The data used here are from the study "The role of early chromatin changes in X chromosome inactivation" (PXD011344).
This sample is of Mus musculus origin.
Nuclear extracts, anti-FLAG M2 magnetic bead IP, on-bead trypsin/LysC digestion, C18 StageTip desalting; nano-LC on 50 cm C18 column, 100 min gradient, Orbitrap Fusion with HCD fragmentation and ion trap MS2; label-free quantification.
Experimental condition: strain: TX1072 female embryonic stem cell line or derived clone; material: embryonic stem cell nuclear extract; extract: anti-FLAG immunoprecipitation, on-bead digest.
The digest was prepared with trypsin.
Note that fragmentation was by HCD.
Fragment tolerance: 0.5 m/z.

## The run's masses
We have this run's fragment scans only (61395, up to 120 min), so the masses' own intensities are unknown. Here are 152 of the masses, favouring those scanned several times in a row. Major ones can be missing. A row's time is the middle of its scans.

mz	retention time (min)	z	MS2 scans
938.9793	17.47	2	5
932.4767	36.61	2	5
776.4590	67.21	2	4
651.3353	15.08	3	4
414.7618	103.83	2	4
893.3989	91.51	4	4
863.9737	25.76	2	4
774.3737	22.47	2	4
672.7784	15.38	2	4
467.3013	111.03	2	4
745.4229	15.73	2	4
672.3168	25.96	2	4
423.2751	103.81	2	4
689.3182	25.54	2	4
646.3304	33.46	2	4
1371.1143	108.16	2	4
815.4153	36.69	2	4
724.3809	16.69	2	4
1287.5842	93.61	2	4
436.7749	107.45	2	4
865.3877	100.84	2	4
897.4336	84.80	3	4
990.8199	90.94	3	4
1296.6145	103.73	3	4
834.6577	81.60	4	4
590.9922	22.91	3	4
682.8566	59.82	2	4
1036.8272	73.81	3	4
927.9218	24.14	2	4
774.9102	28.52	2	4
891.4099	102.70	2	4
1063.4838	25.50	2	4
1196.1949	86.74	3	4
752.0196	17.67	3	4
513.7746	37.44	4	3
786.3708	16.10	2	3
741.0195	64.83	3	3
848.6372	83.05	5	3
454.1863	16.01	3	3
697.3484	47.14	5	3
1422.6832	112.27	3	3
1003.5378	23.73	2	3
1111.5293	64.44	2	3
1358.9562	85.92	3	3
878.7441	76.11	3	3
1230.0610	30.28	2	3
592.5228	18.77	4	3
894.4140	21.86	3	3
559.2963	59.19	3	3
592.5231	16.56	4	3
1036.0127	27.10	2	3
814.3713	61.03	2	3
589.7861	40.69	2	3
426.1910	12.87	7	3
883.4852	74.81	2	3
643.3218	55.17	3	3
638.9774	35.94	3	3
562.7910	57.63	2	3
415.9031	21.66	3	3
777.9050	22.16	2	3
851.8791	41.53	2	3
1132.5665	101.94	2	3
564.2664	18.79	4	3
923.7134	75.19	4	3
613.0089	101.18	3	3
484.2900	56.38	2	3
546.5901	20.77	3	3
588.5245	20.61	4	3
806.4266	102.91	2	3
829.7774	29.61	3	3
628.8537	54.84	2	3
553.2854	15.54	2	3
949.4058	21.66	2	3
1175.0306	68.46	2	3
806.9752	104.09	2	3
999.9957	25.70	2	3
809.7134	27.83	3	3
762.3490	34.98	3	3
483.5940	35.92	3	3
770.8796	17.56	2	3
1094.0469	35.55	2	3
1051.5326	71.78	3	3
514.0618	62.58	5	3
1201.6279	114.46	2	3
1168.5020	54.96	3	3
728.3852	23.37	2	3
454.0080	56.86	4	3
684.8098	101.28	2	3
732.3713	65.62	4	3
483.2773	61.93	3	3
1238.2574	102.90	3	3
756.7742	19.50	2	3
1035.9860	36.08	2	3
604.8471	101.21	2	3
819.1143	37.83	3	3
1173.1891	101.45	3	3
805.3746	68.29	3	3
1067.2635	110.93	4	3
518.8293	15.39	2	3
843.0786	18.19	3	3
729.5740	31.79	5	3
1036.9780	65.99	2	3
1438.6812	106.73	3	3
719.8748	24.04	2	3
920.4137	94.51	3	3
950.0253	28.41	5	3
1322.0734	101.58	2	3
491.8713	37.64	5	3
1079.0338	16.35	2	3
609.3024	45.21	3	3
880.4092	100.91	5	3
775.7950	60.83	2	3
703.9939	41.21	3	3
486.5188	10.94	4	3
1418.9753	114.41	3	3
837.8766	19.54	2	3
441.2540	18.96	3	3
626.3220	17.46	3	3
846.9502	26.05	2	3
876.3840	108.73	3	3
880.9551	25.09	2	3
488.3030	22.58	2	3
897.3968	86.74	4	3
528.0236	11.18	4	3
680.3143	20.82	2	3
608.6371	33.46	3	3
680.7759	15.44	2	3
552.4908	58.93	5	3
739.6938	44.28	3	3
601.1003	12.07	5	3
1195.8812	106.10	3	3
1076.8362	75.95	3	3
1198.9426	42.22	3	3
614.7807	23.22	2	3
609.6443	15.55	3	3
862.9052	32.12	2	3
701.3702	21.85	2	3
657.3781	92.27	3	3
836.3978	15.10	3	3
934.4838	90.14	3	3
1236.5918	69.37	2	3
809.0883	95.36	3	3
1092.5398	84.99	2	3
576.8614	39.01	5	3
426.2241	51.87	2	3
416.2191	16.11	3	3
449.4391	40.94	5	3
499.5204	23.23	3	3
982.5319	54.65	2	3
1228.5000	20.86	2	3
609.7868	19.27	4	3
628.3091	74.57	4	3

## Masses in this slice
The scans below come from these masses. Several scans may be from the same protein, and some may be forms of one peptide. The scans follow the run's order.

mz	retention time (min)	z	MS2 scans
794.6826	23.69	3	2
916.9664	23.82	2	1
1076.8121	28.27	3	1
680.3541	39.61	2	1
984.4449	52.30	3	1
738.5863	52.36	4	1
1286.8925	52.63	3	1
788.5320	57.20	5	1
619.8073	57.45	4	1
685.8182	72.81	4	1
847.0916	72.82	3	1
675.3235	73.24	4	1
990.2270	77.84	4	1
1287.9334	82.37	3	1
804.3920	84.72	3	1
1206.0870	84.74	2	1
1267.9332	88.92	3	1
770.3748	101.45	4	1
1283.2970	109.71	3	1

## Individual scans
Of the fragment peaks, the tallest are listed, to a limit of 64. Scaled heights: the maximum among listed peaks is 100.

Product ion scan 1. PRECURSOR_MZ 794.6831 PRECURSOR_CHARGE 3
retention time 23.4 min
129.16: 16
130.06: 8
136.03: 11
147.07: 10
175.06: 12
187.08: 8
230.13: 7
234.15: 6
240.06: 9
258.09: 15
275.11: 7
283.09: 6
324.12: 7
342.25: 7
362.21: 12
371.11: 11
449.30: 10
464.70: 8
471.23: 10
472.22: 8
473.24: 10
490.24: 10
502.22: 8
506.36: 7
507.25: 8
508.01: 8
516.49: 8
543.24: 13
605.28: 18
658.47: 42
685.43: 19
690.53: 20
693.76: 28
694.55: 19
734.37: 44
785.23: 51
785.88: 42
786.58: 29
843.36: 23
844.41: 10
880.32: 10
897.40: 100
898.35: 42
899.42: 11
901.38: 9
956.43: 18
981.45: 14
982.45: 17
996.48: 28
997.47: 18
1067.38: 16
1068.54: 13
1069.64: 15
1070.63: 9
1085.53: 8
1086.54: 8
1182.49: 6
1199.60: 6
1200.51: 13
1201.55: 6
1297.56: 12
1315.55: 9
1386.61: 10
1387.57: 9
Peak assignments: y1+ (147.07); y2+ (275.11); y3+ (362.21); y4+ (490.24); y5+ (605.28); y6+ (734.37); y7+ (897.40); y7++ (449.30); y8+ (996.48); y11+ (1297.56); b3+ (258.09); b5+ (502.22); b8+ (843.36); b9+ (956.43); b10+ (1085.53); b10++ (543.24); b11+ (1200.51); b12+ (1315.55); b12++ (658.47); b13+ (1386.61); b13++ (693.76); y4-NH3+ (473.24); b3-H2O+ (240.06); a3+ (230.13); b2+ or y1-H2O+ (129.16); y7-NH3+ or b16-H2O++ (880.32); y9+ or b10-H2O+ (1067.38); immonium Y (136.03); b8+ 13C (844.41); y7+ 13C (898.35); y8+ 13C (997.47); b11+ 13C (1201.55); b13+ 13C (1387.57)
Shortlist: {"AGEEDRGQLEDDAVYEDQSQK": 0.99}
From: LIM domain only 7 (Lmo7, A0AAQ4VMV9)

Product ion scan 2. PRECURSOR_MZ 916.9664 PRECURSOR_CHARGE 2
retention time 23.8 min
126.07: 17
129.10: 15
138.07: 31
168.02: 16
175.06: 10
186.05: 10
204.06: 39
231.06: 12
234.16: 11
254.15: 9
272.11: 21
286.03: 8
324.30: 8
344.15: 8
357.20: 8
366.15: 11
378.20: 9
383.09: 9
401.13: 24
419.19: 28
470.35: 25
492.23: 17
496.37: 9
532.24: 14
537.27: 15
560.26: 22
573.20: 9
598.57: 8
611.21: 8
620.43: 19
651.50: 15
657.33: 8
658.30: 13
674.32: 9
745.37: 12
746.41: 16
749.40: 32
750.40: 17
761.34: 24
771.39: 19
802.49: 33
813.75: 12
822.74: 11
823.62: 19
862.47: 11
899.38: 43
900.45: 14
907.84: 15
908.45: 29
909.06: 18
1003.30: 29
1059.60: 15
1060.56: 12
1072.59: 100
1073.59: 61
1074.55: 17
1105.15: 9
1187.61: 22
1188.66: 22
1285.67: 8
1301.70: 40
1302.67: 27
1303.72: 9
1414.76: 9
Peak assignments: y2+ (234.16); y4+ (378.20); y5+ (492.23); y6+ (620.43); y7+ (749.40); y8+ (862.47); y10+ (1072.59); y11+ (1187.61); y12+ (1301.70); y12++ (651.50); y13+ (1414.76); b4+ (419.19); b5+ (532.24); b7+ (761.34); y1-H2O+ (129.10); b3-H2O+ (272.11); b4-H2O+ (401.13); parent-H2O++ (907.84); y7+ 13C (750.40); y10+ 13C (1073.59); y12+ 13C (1302.67)
Shortlist: {"STTELNDPLIEKNGSSK": 0.99}
From: LIM domain only 7 (Lmo7, A0AAQ4VMV9)

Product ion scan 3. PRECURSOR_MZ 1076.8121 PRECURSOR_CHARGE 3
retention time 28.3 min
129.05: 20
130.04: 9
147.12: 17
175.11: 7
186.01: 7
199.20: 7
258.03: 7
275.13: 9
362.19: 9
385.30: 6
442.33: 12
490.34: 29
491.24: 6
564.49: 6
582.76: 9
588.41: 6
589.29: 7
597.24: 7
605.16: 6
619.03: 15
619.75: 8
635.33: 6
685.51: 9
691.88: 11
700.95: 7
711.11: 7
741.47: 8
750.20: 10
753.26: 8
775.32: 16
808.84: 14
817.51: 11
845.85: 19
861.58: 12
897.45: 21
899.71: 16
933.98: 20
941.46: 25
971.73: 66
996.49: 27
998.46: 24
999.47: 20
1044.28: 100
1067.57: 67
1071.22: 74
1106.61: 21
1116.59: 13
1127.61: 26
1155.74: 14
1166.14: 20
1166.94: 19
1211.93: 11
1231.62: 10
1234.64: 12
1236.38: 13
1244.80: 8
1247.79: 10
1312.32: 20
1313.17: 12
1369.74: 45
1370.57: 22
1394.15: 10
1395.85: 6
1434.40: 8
Peak assignments: y1+ (147.12); y2+ (275.13); y3+ (362.19); y4+ (490.34); y7+ (897.45); y8+ (996.49); y9+ (1067.57); y17++ (998.46); y19++ (1127.61); y24+++ (899.71); y26+++ (971.73); b6+ (589.29); b21++ (1116.59); b22++ (1166.14); b23++ (1247.79); b24++ (1312.32); b25++ (1369.74); y5-NH3+ (588.41); b4-H2O+ (385.30); y4+ 13C (491.24)
Shortlist: {"SLDSEGTRAGEEDRGQLEDDAVYEDQSQK as its M+1 isotope": 0.90}
From: LIM domain only 7 (Lmo7, A0AAQ4VMV9)

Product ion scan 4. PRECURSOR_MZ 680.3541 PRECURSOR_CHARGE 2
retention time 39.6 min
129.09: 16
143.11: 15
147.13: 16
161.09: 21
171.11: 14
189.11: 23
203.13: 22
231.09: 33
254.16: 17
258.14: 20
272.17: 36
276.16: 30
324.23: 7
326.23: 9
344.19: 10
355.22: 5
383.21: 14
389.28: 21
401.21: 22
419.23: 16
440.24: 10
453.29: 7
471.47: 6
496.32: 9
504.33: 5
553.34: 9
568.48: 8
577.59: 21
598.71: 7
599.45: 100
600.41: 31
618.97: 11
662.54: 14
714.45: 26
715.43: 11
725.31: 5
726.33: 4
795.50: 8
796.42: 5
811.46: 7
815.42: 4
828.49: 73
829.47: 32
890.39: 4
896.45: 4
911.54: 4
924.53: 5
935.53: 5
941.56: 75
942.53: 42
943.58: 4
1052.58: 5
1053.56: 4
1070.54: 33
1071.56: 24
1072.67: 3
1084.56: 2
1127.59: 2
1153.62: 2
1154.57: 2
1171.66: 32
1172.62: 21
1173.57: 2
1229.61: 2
Compared with scan 2, this peptide measures about 473.22 Da lighter. Shared peaks include that scan's b4+. Shifted by that mass: that scan's y6+ to 147.13 (y1+ here), y7+ to 276.16 (y2+ here), y8+ to 389.28 (y3+ here), y10+ to 599.45 (y5+ here), y11+ to 714.45 (y6+ here).
Peak assignments: y1+ (147.13); y2+ (276.16); y3+ (389.28); y5+ (599.45); y6+ (714.45); y7+ (828.49); y8+ (941.56); y8++ (471.47); y9+ (1070.54); y10+ (1171.66); b2+ (189.11); b4+ (419.23); b10+ (1084.56); y1-H2O+ (129.09); y2-H2O+ (258.14); y7-NH3+ (811.46); y8-NH3+ (924.53); y9-H2O+ (1052.58); y10-H2O+ (1153.62); y10-NH3+ (1154.57); y10-H2O++ (577.59); b2-H2O+ (171.11); b3-H2O+ (272.17); b4-H2O+ (401.21); a2+ (161.09); a5+ (504.33); y5+ 13C (600.41); y6+ 13C (715.43); y7+ 13C (829.47); y8+ 13C (942.53); y9+ 13C (1071.56); y10+ 13C (1172.62)
Shortlist: {"STTELNDPLIEK": 0.99}
From: LIM domain only 7 (Lmo7, A0AAQ4VMV9)

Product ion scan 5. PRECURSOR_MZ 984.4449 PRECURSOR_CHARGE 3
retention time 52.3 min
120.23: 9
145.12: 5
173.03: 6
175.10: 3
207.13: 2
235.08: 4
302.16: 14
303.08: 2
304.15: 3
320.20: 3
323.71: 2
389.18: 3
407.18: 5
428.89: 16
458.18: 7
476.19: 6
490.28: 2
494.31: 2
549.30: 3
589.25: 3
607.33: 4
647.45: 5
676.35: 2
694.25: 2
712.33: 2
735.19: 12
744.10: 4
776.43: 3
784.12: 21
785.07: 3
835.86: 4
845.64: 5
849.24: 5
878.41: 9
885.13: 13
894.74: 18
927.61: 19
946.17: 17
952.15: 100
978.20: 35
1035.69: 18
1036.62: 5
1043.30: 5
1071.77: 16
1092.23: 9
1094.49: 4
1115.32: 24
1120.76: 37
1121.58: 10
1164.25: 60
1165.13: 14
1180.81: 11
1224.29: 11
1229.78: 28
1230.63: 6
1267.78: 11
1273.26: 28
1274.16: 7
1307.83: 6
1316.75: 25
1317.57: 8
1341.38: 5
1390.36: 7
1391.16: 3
Peak assignments: y1+ (175.10); y4+ (490.28); y5++ (323.71); y7++ (428.89); y11++ (647.45); y14++ (784.12); y16++ (885.13); y18++ (978.20); y19++ (1035.69); y20++ (1092.23); y21++ (1120.76); y22++ (1164.25); y23++ (1229.78); y24++ (1273.26); y25++ (1316.75); y25+++ (878.41); y26++ (1390.36); b2+ (173.03); b3+ (320.20); b4+ (407.18); b5+ (494.31); b7+ (712.33); y14-H3PO4++ (735.19); y16-H3PO4++ (835.86); y20-H3PO4++ (1043.30); y21-H3PO4++ (1071.77); y22-H3PO4++ (1115.32); y23-H3PO4++ (1180.81); y24-H3PO4++ (1224.29); y25-H3PO4++ (1267.78); y26-H3PO4++ (1341.38); y26-H3PO4+++ (894.74); b3-H2O+ (302.16); b4-H2O+ (389.18); b5-H2O+ (476.19); b6-H2O+ (607.33); b7-H2O+ (694.25); a2+ (145.12); parent-H3PO4+++ (952.15); immonium F (120.23)
Shortlist: {"ATFSSMSGLDSVSDSGEGRGS(ph)PLREVSR": 0.30}
From: LIM domain only 7 (Lmo7, A0AAQ4VMV9), if the peptide is right

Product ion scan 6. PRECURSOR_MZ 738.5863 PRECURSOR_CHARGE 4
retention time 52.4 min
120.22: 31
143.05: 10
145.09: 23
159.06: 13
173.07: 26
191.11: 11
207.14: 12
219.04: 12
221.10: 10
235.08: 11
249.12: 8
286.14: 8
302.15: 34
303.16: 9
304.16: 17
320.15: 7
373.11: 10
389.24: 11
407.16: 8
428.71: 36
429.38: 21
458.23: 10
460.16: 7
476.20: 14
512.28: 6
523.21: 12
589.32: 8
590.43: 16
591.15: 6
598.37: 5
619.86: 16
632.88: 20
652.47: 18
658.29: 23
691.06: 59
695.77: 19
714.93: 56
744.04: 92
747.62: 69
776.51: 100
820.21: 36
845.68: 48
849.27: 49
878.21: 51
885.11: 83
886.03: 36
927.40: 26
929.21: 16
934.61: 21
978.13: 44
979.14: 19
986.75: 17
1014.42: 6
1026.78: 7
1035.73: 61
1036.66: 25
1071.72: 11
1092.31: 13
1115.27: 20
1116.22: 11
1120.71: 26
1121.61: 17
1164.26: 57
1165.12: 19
Peak assignments: y7++ (428.71); y8++ (512.28); y14+++ (523.21); y16++ (885.11); y16+++ (590.43); y17++ (934.61); y18++ (978.13); y18+++ (652.47); y19++ (1035.73); y19+++ (691.06); y20++ (1092.31); y21++ (1120.71); y21+++ (747.62); y22++ (1164.26); y22+++ (776.51); y23+++ (820.21); y25+++ (878.21); b2+ (173.07); b3+ (320.15); b4+ (407.16); y11-H3PO4++ (598.37); y18-H3PO4++ (929.21); y19-H3PO4++ (986.75); y21-H3PO4++ (1071.72); y22-H3PO4++ (1115.27); b3-H2O+ (302.15); b4-H2O+ (389.24); b5-H2O+ (476.20); a2+ (145.09); y24+++ or b18-H2O++ (849.27); y26+++ or b19-H2O++ (927.40); immonium F (120.22)
Shortlist: {"ATFSSMSGLDSVSDSGEGRGS(ph)PLREVSR": 0.55, "ATFSSMSGLDSVS(ph)DSGEGRGSPLREVSR": 0.30, "ATFSSMSGLDSVSDS(ph)GEGRGSPLREVSR": 0.05}
Same sequence; the site is what is uncertain.
From: LIM domain only 7 (Lmo7, A0AAQ4VMV9)

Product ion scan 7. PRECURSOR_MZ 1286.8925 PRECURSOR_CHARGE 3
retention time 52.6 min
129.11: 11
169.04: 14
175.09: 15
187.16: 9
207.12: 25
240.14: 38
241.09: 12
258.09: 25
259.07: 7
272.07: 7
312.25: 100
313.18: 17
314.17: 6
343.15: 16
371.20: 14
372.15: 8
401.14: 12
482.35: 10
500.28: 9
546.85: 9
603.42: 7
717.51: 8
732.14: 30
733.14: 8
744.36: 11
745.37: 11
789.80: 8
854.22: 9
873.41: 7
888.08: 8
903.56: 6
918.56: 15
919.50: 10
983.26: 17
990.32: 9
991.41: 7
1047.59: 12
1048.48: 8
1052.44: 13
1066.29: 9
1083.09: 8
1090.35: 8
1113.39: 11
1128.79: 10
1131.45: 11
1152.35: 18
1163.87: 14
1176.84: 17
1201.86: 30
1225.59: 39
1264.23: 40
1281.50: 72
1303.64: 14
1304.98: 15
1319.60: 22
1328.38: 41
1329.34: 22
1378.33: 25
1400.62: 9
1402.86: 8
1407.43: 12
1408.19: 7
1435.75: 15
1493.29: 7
Peak assignments: y1+ (175.09); y2+ (312.25); y9++ (546.85); y10++ (603.42); y12++ (732.14); y13++ (789.80); y14++ (854.22); y15++ (918.56); y16++ (983.26); y17++ (1047.59); y19++ (1176.84); y22++ (1328.38); b2+ (187.16); b3+ (258.09); b4+ (371.20); b5+ (500.28); b7+ (744.36); b9+ (990.32); b2-H2O+ (169.04); b3-H2O+ (240.14); a4+ (343.15); y8++ or b5-H2O+ (482.35); b9+ 13C (991.41)
Shortlist: {"VSALEEDMDDVESSEEEEEEDEKLERVPSPDHR": 0.99}
From: Pre-mRNA-splicing factor 38A (Prpf38a, Q4FK66)

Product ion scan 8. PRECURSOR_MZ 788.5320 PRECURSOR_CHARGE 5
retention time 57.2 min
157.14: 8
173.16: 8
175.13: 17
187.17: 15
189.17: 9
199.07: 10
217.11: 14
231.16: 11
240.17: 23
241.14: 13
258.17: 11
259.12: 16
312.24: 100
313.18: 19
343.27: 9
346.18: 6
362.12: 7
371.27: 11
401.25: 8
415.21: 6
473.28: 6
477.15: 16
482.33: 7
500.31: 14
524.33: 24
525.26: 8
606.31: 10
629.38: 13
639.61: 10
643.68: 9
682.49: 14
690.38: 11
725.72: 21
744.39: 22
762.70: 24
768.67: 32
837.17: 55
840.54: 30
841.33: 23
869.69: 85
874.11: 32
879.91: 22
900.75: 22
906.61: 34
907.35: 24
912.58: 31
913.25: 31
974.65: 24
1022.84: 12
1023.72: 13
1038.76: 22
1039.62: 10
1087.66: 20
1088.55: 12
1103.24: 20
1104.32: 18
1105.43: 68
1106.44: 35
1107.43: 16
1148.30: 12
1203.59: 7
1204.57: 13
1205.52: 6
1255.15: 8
Peak assignments: none
Shortlist: unidentified

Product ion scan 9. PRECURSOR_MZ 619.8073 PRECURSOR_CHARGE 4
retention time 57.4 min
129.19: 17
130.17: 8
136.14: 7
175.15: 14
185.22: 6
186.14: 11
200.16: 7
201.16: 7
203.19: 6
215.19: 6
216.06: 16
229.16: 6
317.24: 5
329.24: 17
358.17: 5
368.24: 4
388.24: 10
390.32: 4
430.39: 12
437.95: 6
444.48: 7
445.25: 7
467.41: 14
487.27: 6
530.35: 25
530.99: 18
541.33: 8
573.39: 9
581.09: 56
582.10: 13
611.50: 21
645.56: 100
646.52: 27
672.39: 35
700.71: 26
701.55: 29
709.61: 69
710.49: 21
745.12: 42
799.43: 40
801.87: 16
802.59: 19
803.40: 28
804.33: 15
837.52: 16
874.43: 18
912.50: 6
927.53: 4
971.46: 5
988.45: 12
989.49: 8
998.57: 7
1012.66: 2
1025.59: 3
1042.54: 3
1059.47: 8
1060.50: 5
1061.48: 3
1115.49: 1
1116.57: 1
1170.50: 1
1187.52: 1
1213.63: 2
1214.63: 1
Peak assignments: y1+ (175.15); y3+ (430.39); y3++ (216.06); y6++ (388.24); y10++ (581.09); y11++ (645.56); y13++ (745.12); y14++ (801.87); y15++ (837.52); b4+ (573.39); b5+ (672.39); b6+ (803.40); b7+ (874.43); b7++ (437.95); b8+ (988.45); b10+ (1187.52); b8-NH3+ (971.46); b9++ or y9++ (530.35); y12++ or b12++ (709.61); b6+ 13C (804.33); b8+ 13C (989.49)
Shortlist: {"KWEEVMANAQETGNLVMDVRR": 0.99}
From: LIM domain only 7 (Lmo7, A0AAQ4VMV9)

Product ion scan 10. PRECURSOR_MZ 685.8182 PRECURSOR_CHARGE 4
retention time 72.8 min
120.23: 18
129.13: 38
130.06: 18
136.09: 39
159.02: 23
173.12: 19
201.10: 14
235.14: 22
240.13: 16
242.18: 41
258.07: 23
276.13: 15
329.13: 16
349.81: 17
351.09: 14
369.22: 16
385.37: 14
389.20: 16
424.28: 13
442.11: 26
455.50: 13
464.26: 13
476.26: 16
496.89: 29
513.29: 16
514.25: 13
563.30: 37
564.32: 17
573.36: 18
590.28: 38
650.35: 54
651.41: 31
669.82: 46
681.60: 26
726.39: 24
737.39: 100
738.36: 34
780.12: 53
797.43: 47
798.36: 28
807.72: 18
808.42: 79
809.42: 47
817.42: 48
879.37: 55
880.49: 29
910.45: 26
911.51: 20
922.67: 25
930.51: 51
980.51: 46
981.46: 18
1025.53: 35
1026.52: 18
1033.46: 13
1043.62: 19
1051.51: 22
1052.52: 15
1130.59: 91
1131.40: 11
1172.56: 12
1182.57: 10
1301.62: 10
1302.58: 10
Peak assignments: none
Shortlist: unidentified

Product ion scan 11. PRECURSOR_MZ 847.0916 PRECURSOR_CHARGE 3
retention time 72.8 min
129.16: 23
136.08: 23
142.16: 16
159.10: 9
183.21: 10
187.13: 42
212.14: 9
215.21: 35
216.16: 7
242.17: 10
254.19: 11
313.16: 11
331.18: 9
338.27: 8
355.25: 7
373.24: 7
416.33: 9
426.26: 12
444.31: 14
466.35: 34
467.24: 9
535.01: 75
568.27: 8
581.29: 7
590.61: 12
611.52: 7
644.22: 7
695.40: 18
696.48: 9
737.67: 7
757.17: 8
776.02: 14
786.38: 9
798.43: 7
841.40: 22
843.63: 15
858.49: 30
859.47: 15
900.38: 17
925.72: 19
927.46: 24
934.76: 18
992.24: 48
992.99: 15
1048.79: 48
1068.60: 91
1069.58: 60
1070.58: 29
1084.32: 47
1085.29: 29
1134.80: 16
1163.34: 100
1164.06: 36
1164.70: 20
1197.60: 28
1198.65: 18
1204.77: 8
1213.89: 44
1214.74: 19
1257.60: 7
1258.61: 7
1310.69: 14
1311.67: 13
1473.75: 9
Peak assignments: y3+ (466.35); y4+ (581.29); y5+ (695.40); y6+ (858.49); y8+ (1068.60); y9+ (1197.60); y10+ (1310.69); y11+ (1473.75); y11++ (737.67); y14++ (934.76); y15++ (992.24); y16++ (1048.79); y17++ (1084.32); y18++ (1134.80); y19++ (1163.34); y20++ (1213.89); b2+ (215.21); b4+ (373.24); b5+ (444.31); b20+++ (798.43); y1-H2O+ (129.16); y14-H2O++ (925.72); y20-H2O++ (1204.77); b3-H2O+ (254.19); b4-H2O+ (355.25); b5-H2O+ (426.26); a2+ (187.13); a5+ (416.33); y12+++ or y8++ (535.01); b14-H2O++ or y19+++ (776.02); immonium Y (136.08); y3+ 13C (467.24); y5+ 13C (696.48); y6+ 13C (859.47); y8+ 13C (1069.58); y9+ 13C (1198.65); y10+ 13C (1311.67)
Shortlist: {"LTGTAIDCYKYLEPLYNDYRK": 0.99}
From: Pre-mRNA-splicing factor 38A (Prpf38a, Q4FK66)

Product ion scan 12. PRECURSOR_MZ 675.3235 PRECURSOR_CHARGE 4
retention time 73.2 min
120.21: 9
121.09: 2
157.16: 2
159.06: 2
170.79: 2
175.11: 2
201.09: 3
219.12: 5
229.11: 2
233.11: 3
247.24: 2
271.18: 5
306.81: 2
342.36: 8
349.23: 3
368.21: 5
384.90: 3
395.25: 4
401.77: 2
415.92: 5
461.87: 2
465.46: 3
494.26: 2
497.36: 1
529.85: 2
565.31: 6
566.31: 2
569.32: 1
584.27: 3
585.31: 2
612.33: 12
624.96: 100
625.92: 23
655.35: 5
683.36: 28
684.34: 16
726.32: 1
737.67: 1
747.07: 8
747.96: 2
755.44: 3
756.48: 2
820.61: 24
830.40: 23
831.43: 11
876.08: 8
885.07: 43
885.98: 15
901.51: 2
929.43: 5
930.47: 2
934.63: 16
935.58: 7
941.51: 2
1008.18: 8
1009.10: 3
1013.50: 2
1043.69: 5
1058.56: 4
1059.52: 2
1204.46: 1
Peak assignments: none
Shortlist: no peptide assigned

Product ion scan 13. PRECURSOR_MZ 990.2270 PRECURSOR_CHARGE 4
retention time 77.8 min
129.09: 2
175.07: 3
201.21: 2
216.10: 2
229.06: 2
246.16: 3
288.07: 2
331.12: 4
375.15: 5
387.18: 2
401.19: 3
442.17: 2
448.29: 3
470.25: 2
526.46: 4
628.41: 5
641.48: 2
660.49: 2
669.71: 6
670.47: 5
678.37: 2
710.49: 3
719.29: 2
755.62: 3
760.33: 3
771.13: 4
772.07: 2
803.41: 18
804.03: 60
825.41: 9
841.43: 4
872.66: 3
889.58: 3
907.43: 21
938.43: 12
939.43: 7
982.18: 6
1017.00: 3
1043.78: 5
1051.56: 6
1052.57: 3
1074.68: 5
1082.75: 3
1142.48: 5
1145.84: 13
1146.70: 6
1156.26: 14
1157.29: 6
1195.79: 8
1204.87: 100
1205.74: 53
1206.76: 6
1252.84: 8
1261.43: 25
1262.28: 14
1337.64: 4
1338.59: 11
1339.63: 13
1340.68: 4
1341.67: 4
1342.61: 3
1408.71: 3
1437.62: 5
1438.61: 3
Peak assignments: y1+ (175.07); y2+ (246.16); y3+ (375.15); y20++ (1156.26); y21++ (1204.87); y21+++ (803.41); y22++ (1261.43); y24++ (1339.63); b7+ (825.41); b8+ (938.43); b9+ (1051.56); b9++ (526.46); b11++ (641.48); b12+ (1338.59); b13+ (1437.62); y2-NH3+ (229.06); a1+ (129.09); b8+ 13C (939.43); b9+ 13C (1052.57); b13+ 13C (1438.61)
Shortlist: {"RTYSSDDILDDGVLPPTVTLSETSYQSERLEDEAR": 0.90}
From: LIM domain only 7 (Lmo7, A0AAQ4VMV9)

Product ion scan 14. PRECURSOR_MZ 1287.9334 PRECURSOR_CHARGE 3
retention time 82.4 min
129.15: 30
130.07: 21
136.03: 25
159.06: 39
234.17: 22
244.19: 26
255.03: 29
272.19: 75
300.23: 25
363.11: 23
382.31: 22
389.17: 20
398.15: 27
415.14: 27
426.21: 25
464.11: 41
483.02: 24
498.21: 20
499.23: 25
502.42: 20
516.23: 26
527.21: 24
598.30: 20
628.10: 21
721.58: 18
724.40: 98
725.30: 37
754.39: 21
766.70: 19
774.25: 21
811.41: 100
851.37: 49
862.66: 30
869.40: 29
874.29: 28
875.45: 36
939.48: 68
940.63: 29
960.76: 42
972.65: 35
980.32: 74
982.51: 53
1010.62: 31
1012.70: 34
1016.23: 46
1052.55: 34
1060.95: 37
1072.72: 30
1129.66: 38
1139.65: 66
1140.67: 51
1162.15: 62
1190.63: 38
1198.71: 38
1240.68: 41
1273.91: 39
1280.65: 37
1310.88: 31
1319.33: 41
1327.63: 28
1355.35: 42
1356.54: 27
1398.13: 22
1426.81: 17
Peak assignments: y2+ (234.17); y4+ (464.11); y6+ (724.40); y7+ (811.41); y8+ (939.48); y9+ (1052.55); y10+ (1139.65); y22++ (1190.63); y24+++ (875.45); b2+ (300.23); b3+ (415.14); b4+ (516.23); y1-H2O+ (129.15); b4-H2O+ (498.21); b4-NH3+ (499.23); b19-H2O++ (1012.70); a2+ (272.19); y3+ or y6++ (363.11); immonium Y (136.03); immonium W (159.06); y6+ 13C (725.30); y8+ 13C (940.63); y10+ 13C (1140.67)
Shortlist: {"WIDTTSGIYNSDKSSSLSVTTDFSESLQSPYTESK as its M+1 isotope": 0.80, "WIDTTSGIYN(deam)SDKSSSLSVTTDFSESLQSPYTESK": 0.05}
From: LIM domain only 7 (Lmo7, A0AAQ4VMV9)

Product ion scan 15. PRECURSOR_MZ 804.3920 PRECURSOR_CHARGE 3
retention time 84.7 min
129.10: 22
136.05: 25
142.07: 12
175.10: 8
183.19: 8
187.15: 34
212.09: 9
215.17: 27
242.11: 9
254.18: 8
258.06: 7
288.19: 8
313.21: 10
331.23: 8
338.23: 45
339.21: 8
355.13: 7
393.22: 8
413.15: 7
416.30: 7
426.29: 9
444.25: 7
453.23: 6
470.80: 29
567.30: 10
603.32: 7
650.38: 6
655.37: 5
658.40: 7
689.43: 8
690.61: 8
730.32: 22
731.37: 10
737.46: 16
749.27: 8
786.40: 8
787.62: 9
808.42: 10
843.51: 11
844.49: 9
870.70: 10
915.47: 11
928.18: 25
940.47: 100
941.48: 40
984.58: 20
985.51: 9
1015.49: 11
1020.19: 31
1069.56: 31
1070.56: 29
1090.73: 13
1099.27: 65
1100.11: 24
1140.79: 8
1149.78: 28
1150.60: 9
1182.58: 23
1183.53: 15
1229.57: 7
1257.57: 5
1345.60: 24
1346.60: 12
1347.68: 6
Compared with scan 11, this peptide measures about 128.10 Da lighter. Shared peaks include that scan's b2+ and b5+. Shifted by that mass: scan 11's y3+ to 338.23 (y2+ here), y4+ to 453.23 (y3+ here), y5+ to 567.30 (y4+ here), y6+ to 730.32 (y5+ here), y8+ to 940.47 (y7+ here).
Peak assignments: y1+ (175.10); y2+ (338.23); y3+ (453.23); y4+ (567.30); y5+ (730.32); y6+ (843.51); y7+ (940.47); y7++ (470.80); y8+ (1069.56); y9+ (1182.58); y10+ (1345.60); y11++ (737.46); y13++ (870.70); y14++ (928.18); y15++ (984.58); y16++ (1020.19); y18++ (1099.27); y19++ (1149.78); b2+ (215.17); b5+ (444.25); b11+ (1229.57); y19-H2O++ (1140.79); b3-H2O+ (254.18); b4-H2O+ (355.13); b5-H2O+ (426.29); b7-NH3+ (655.37); a2+ (187.15); a5+ (416.30); immonium Y (136.05); y5+ 13C (731.37); y7+ 13C (941.48); y9+ 13C (1183.53); y10+ 13C (1346.60)
Shortlist: {"LTGTAIDCYKYLEPLYNDYR": 0.99}
From: Pre-mRNA-splicing factor 38A (Prpf38a, Q4FK66)

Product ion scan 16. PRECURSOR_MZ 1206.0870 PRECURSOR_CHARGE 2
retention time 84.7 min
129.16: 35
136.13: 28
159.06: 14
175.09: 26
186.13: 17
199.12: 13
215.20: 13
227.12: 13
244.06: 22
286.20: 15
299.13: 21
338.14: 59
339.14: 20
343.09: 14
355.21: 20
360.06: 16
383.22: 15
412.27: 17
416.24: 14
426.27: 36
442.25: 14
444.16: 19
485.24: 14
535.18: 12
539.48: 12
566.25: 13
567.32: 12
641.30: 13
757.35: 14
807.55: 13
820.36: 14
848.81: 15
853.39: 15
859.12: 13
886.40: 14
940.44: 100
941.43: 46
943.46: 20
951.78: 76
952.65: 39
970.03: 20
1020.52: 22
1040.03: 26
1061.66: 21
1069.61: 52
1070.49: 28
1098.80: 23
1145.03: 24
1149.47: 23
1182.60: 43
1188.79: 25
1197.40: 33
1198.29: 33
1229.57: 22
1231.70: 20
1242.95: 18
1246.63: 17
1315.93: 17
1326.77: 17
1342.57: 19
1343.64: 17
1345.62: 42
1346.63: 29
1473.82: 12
Same neutral mass as scan 15, in a different charge state and at about the same time. The peaks in common include that scan's b11+, y1+, y2+, y7+, y8+, y9+, y10+ and y19++.
Peak assignments: y1+ (175.09); y2+ (338.14); y7+ (940.44); y8+ (1069.61); y9+ (1182.60); y10+ (1345.62); y11+ (1473.82); y19++ (1149.47); b2+ (215.20); b5+ (444.16); b11+ (1229.57); b12+ (1342.57); y17-H2O++ (1061.66); b4-H2O+ (355.21); b5-H2O+ (426.27); b8-H2O+ (757.35); a3+ (244.06); a5+ (416.24); parent-H2O++ (1197.40); immonium Y (136.13); y7+ 13C (941.43); b12+ 13C (1343.64); y10+ 13C (1346.63)
Shortlist: {"LTGTAIDCYKYLEPLYNDYR": 0.99}
From: Pre-mRNA-splicing factor 38A (Prpf38a, Q4FK66)

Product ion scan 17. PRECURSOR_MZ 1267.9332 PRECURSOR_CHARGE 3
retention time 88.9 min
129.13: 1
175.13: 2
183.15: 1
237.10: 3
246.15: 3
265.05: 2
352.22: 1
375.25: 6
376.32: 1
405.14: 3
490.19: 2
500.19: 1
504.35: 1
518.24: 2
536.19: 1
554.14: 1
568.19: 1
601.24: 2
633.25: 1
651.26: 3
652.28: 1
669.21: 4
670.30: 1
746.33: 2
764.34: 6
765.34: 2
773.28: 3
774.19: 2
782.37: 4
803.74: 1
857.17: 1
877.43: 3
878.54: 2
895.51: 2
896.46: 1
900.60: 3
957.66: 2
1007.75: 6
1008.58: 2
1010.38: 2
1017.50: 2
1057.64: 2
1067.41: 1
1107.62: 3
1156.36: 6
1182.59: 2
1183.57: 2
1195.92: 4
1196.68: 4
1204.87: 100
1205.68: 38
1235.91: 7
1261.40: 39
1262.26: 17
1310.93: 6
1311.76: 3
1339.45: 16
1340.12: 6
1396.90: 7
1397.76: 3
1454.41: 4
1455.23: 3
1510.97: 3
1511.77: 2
Compared with scan 13, the neutral mass is about 156.10 Da lighter. Recurring here: scan 13's y1+, y2+, y3+, y20++, y21++, y22++ and y24++. Shifted by that mass: scan 13's b7+ to 669.21 (b6+ here), b8+ to 782.37 (b7+ here), b9+ to 895.51 (b8+ here).
Peak assignments: y1+ (175.13); y2+ (246.15); y3+ (375.25); y4+ (490.19); y15++ (900.60); y20++ (1156.36); y21++ (1204.87); y22++ (1261.40); y23++ (1310.93); y24++ (1339.45); y25++ (1396.90); y26++ (1454.41); y27++ (1510.97); b6+ (669.21); b7+ (782.37); b8+ (895.51); b6-H2O+ (651.26); b7-H2O+ (764.34); b8-H2O+ (877.43); a2+ (237.10); y3+ 13C (376.32); b6-H2O+ 13C (652.28); b6+ 13C (670.30); b7-H2O+ 13C (765.34); b8-H2O+ 13C (878.54); b8+ 13C (896.46)
Shortlist: {"TYSSDDILDDGVLPPTVTLSETSYQSERLEDEAR": 0.99}
From: LIM domain only 7 (Lmo7, A0AAQ4VMV9)

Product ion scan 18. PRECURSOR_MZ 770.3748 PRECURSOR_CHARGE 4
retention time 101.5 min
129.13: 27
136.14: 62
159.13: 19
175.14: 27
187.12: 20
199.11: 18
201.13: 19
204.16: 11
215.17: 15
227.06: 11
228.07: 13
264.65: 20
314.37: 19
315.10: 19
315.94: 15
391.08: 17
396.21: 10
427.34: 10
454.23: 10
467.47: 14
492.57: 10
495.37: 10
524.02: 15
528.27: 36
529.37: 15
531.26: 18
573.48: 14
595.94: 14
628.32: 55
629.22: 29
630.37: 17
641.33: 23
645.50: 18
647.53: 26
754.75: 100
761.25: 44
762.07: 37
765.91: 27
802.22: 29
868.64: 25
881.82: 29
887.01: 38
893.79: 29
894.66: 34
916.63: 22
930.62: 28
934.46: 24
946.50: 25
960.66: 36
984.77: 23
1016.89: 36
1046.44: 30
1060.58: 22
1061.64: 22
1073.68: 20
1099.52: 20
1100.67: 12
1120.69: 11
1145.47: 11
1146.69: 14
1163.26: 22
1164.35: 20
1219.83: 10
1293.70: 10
Peak assignments: y1+ (175.14); y3+ (391.08); y4+ (528.27); y4++ (264.65); y5+ (641.33); y8+ (1046.44); y8++ (524.02); y17++ (1073.68); b8++ (467.47); b10+ (1145.47); b10++ (573.48); b15++ (887.01); b16++ (960.66); b17++ (1016.89); b19++ (1163.26); b20++ (1219.83); b2-NH3+ (199.11); parent-H2O++++ (765.91); immonium Y (136.14); y4+ 13C (529.37)
Shortlist: {"SQNRNGEFVLM(ox)HVDEFIYELLHSER": 0.99}
From: Pre-mRNA-splicing factor 38A (Prpf38a, Q4FK66)

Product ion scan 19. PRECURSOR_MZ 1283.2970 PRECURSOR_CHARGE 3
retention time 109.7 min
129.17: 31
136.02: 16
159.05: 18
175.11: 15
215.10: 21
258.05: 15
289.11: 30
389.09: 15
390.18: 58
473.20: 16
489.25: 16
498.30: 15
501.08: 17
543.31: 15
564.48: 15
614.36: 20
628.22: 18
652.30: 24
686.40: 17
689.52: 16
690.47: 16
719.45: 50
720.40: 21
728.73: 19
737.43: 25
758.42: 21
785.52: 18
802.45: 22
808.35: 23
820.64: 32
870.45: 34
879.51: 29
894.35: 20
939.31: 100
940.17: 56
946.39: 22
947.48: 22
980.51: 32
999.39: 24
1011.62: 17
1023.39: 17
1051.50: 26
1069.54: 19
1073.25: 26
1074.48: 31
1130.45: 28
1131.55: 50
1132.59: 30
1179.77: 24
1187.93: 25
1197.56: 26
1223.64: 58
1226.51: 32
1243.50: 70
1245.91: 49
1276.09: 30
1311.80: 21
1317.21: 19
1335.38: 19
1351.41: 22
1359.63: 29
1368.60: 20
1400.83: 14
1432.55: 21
Peak assignments: y1+ (175.11); y3+ (289.11); y4+ (390.18); y5+ (489.25); y6+ (652.30); y8+ (946.39); y9+ (1074.48); y10+ (1131.55); y13+ (1432.55); y24++ (1276.09); b6+ (686.40); b8+ (870.45); b10++ (564.48); b11+ (1226.51); b16++ (820.64); b24++ (1243.50); y2-NH3+ (215.10); b9-H2O+ (980.51); immonium Y (136.02); y10+ 13C (1132.59)
Shortlist: {"NAEENKAIQEVATGIAFLGITDEATEGQFM(ox)YVTGGR as its M+1 isotope": 0.55, "NAEENKAIQ(deam)EVATGIAFLGITDEATEGQFM(ox)YVTGGR": 0.15, "NAEEN(deam)KAIQEVATGIAFLGITDEATEGQFM(ox)YVTGGR": 0.10, "N(deam)AEENKAIQEVATGIAFLGITDEATEGQFM(ox)YVTGGR": 0.05}
The 1 Da shift has two readings: isotope or deamidation.
From: Mannose-binding protein A (Mbl1, P39039)

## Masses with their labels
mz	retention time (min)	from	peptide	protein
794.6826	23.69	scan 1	AGEEDRGQLEDDAVYEDQSQK	Lmo7
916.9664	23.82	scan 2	STTELNDPLIEKNGSSK	Lmo7
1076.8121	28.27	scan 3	SLDSEGTRAGEEDRGQLEDDAVYEDQSQK as its M+1 isotope	Lmo7
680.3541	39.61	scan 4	STTELNDPLIEK	Lmo7
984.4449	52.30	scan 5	ATFSSMSGLDSVSDSGEGRGS(ph)PLREVSR (only a guess)	Lmo7, if the peptide is right
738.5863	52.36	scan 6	ATFSSMSGLDSVSDSGEGRGS(ph)PLREVSR (site uncertain)	Lmo7
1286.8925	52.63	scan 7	VSALEEDMDDVESSEEEEEEDEKLERVPSPDHR	Prpf38a
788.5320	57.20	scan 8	no label	-
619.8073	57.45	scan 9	KWEEVMANAQETGNLVMDVRR	Lmo7
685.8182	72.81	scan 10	no label	-
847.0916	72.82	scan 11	LTGTAIDCYKYLEPLYNDYRK	Prpf38a
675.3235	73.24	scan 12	no label	-
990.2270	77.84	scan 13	RTYSSDDILDDGVLPPTVTLSETSYQSERLEDEAR	Lmo7
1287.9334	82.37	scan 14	WIDTTSGIYNSDKSSSLSVTTDFSESLQSPYTESK as its M+1 isotope (modification uncertain)	Lmo7
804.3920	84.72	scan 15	LTGTAIDCYKYLEPLYNDYR	Prpf38a
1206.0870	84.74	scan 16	LTGTAIDCYKYLEPLYNDYR	Prpf38a
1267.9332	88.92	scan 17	TYSSDDILDDGVLPPTVTLSETSYQSERLEDEAR	Lmo7
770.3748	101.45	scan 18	SQNRNGEFVLM(ox)HVDEFIYELLHSER	Prpf38a
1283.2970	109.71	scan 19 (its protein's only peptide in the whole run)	NAEENKAIQEVATGIAFLGITDEATEGQFM(ox)YVTGGR as its M+1 isotope (uncertain)	Mbl1 (rests on one peptide)

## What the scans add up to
- Scans 1, 2, 3, 4, 6, 9, 13, 14 and 17: 9 peptides of LIM domain only 7 (Lmo7, A0AAQ4VMV9). These scans cover residues 414-448, 666-693, 763-783, 794-828, 964-992 and 1107-1123 of its 1347 residues. Scan 5 may belong here too.
- Scans 7, 11, 15, 16 and 18: 4 peptides of Pre-mRNA-splicing factor 38A (Prpf38a, Q4FK66). These scans cover residues 109-129, 132-156 and 181-213 of its 312 residues.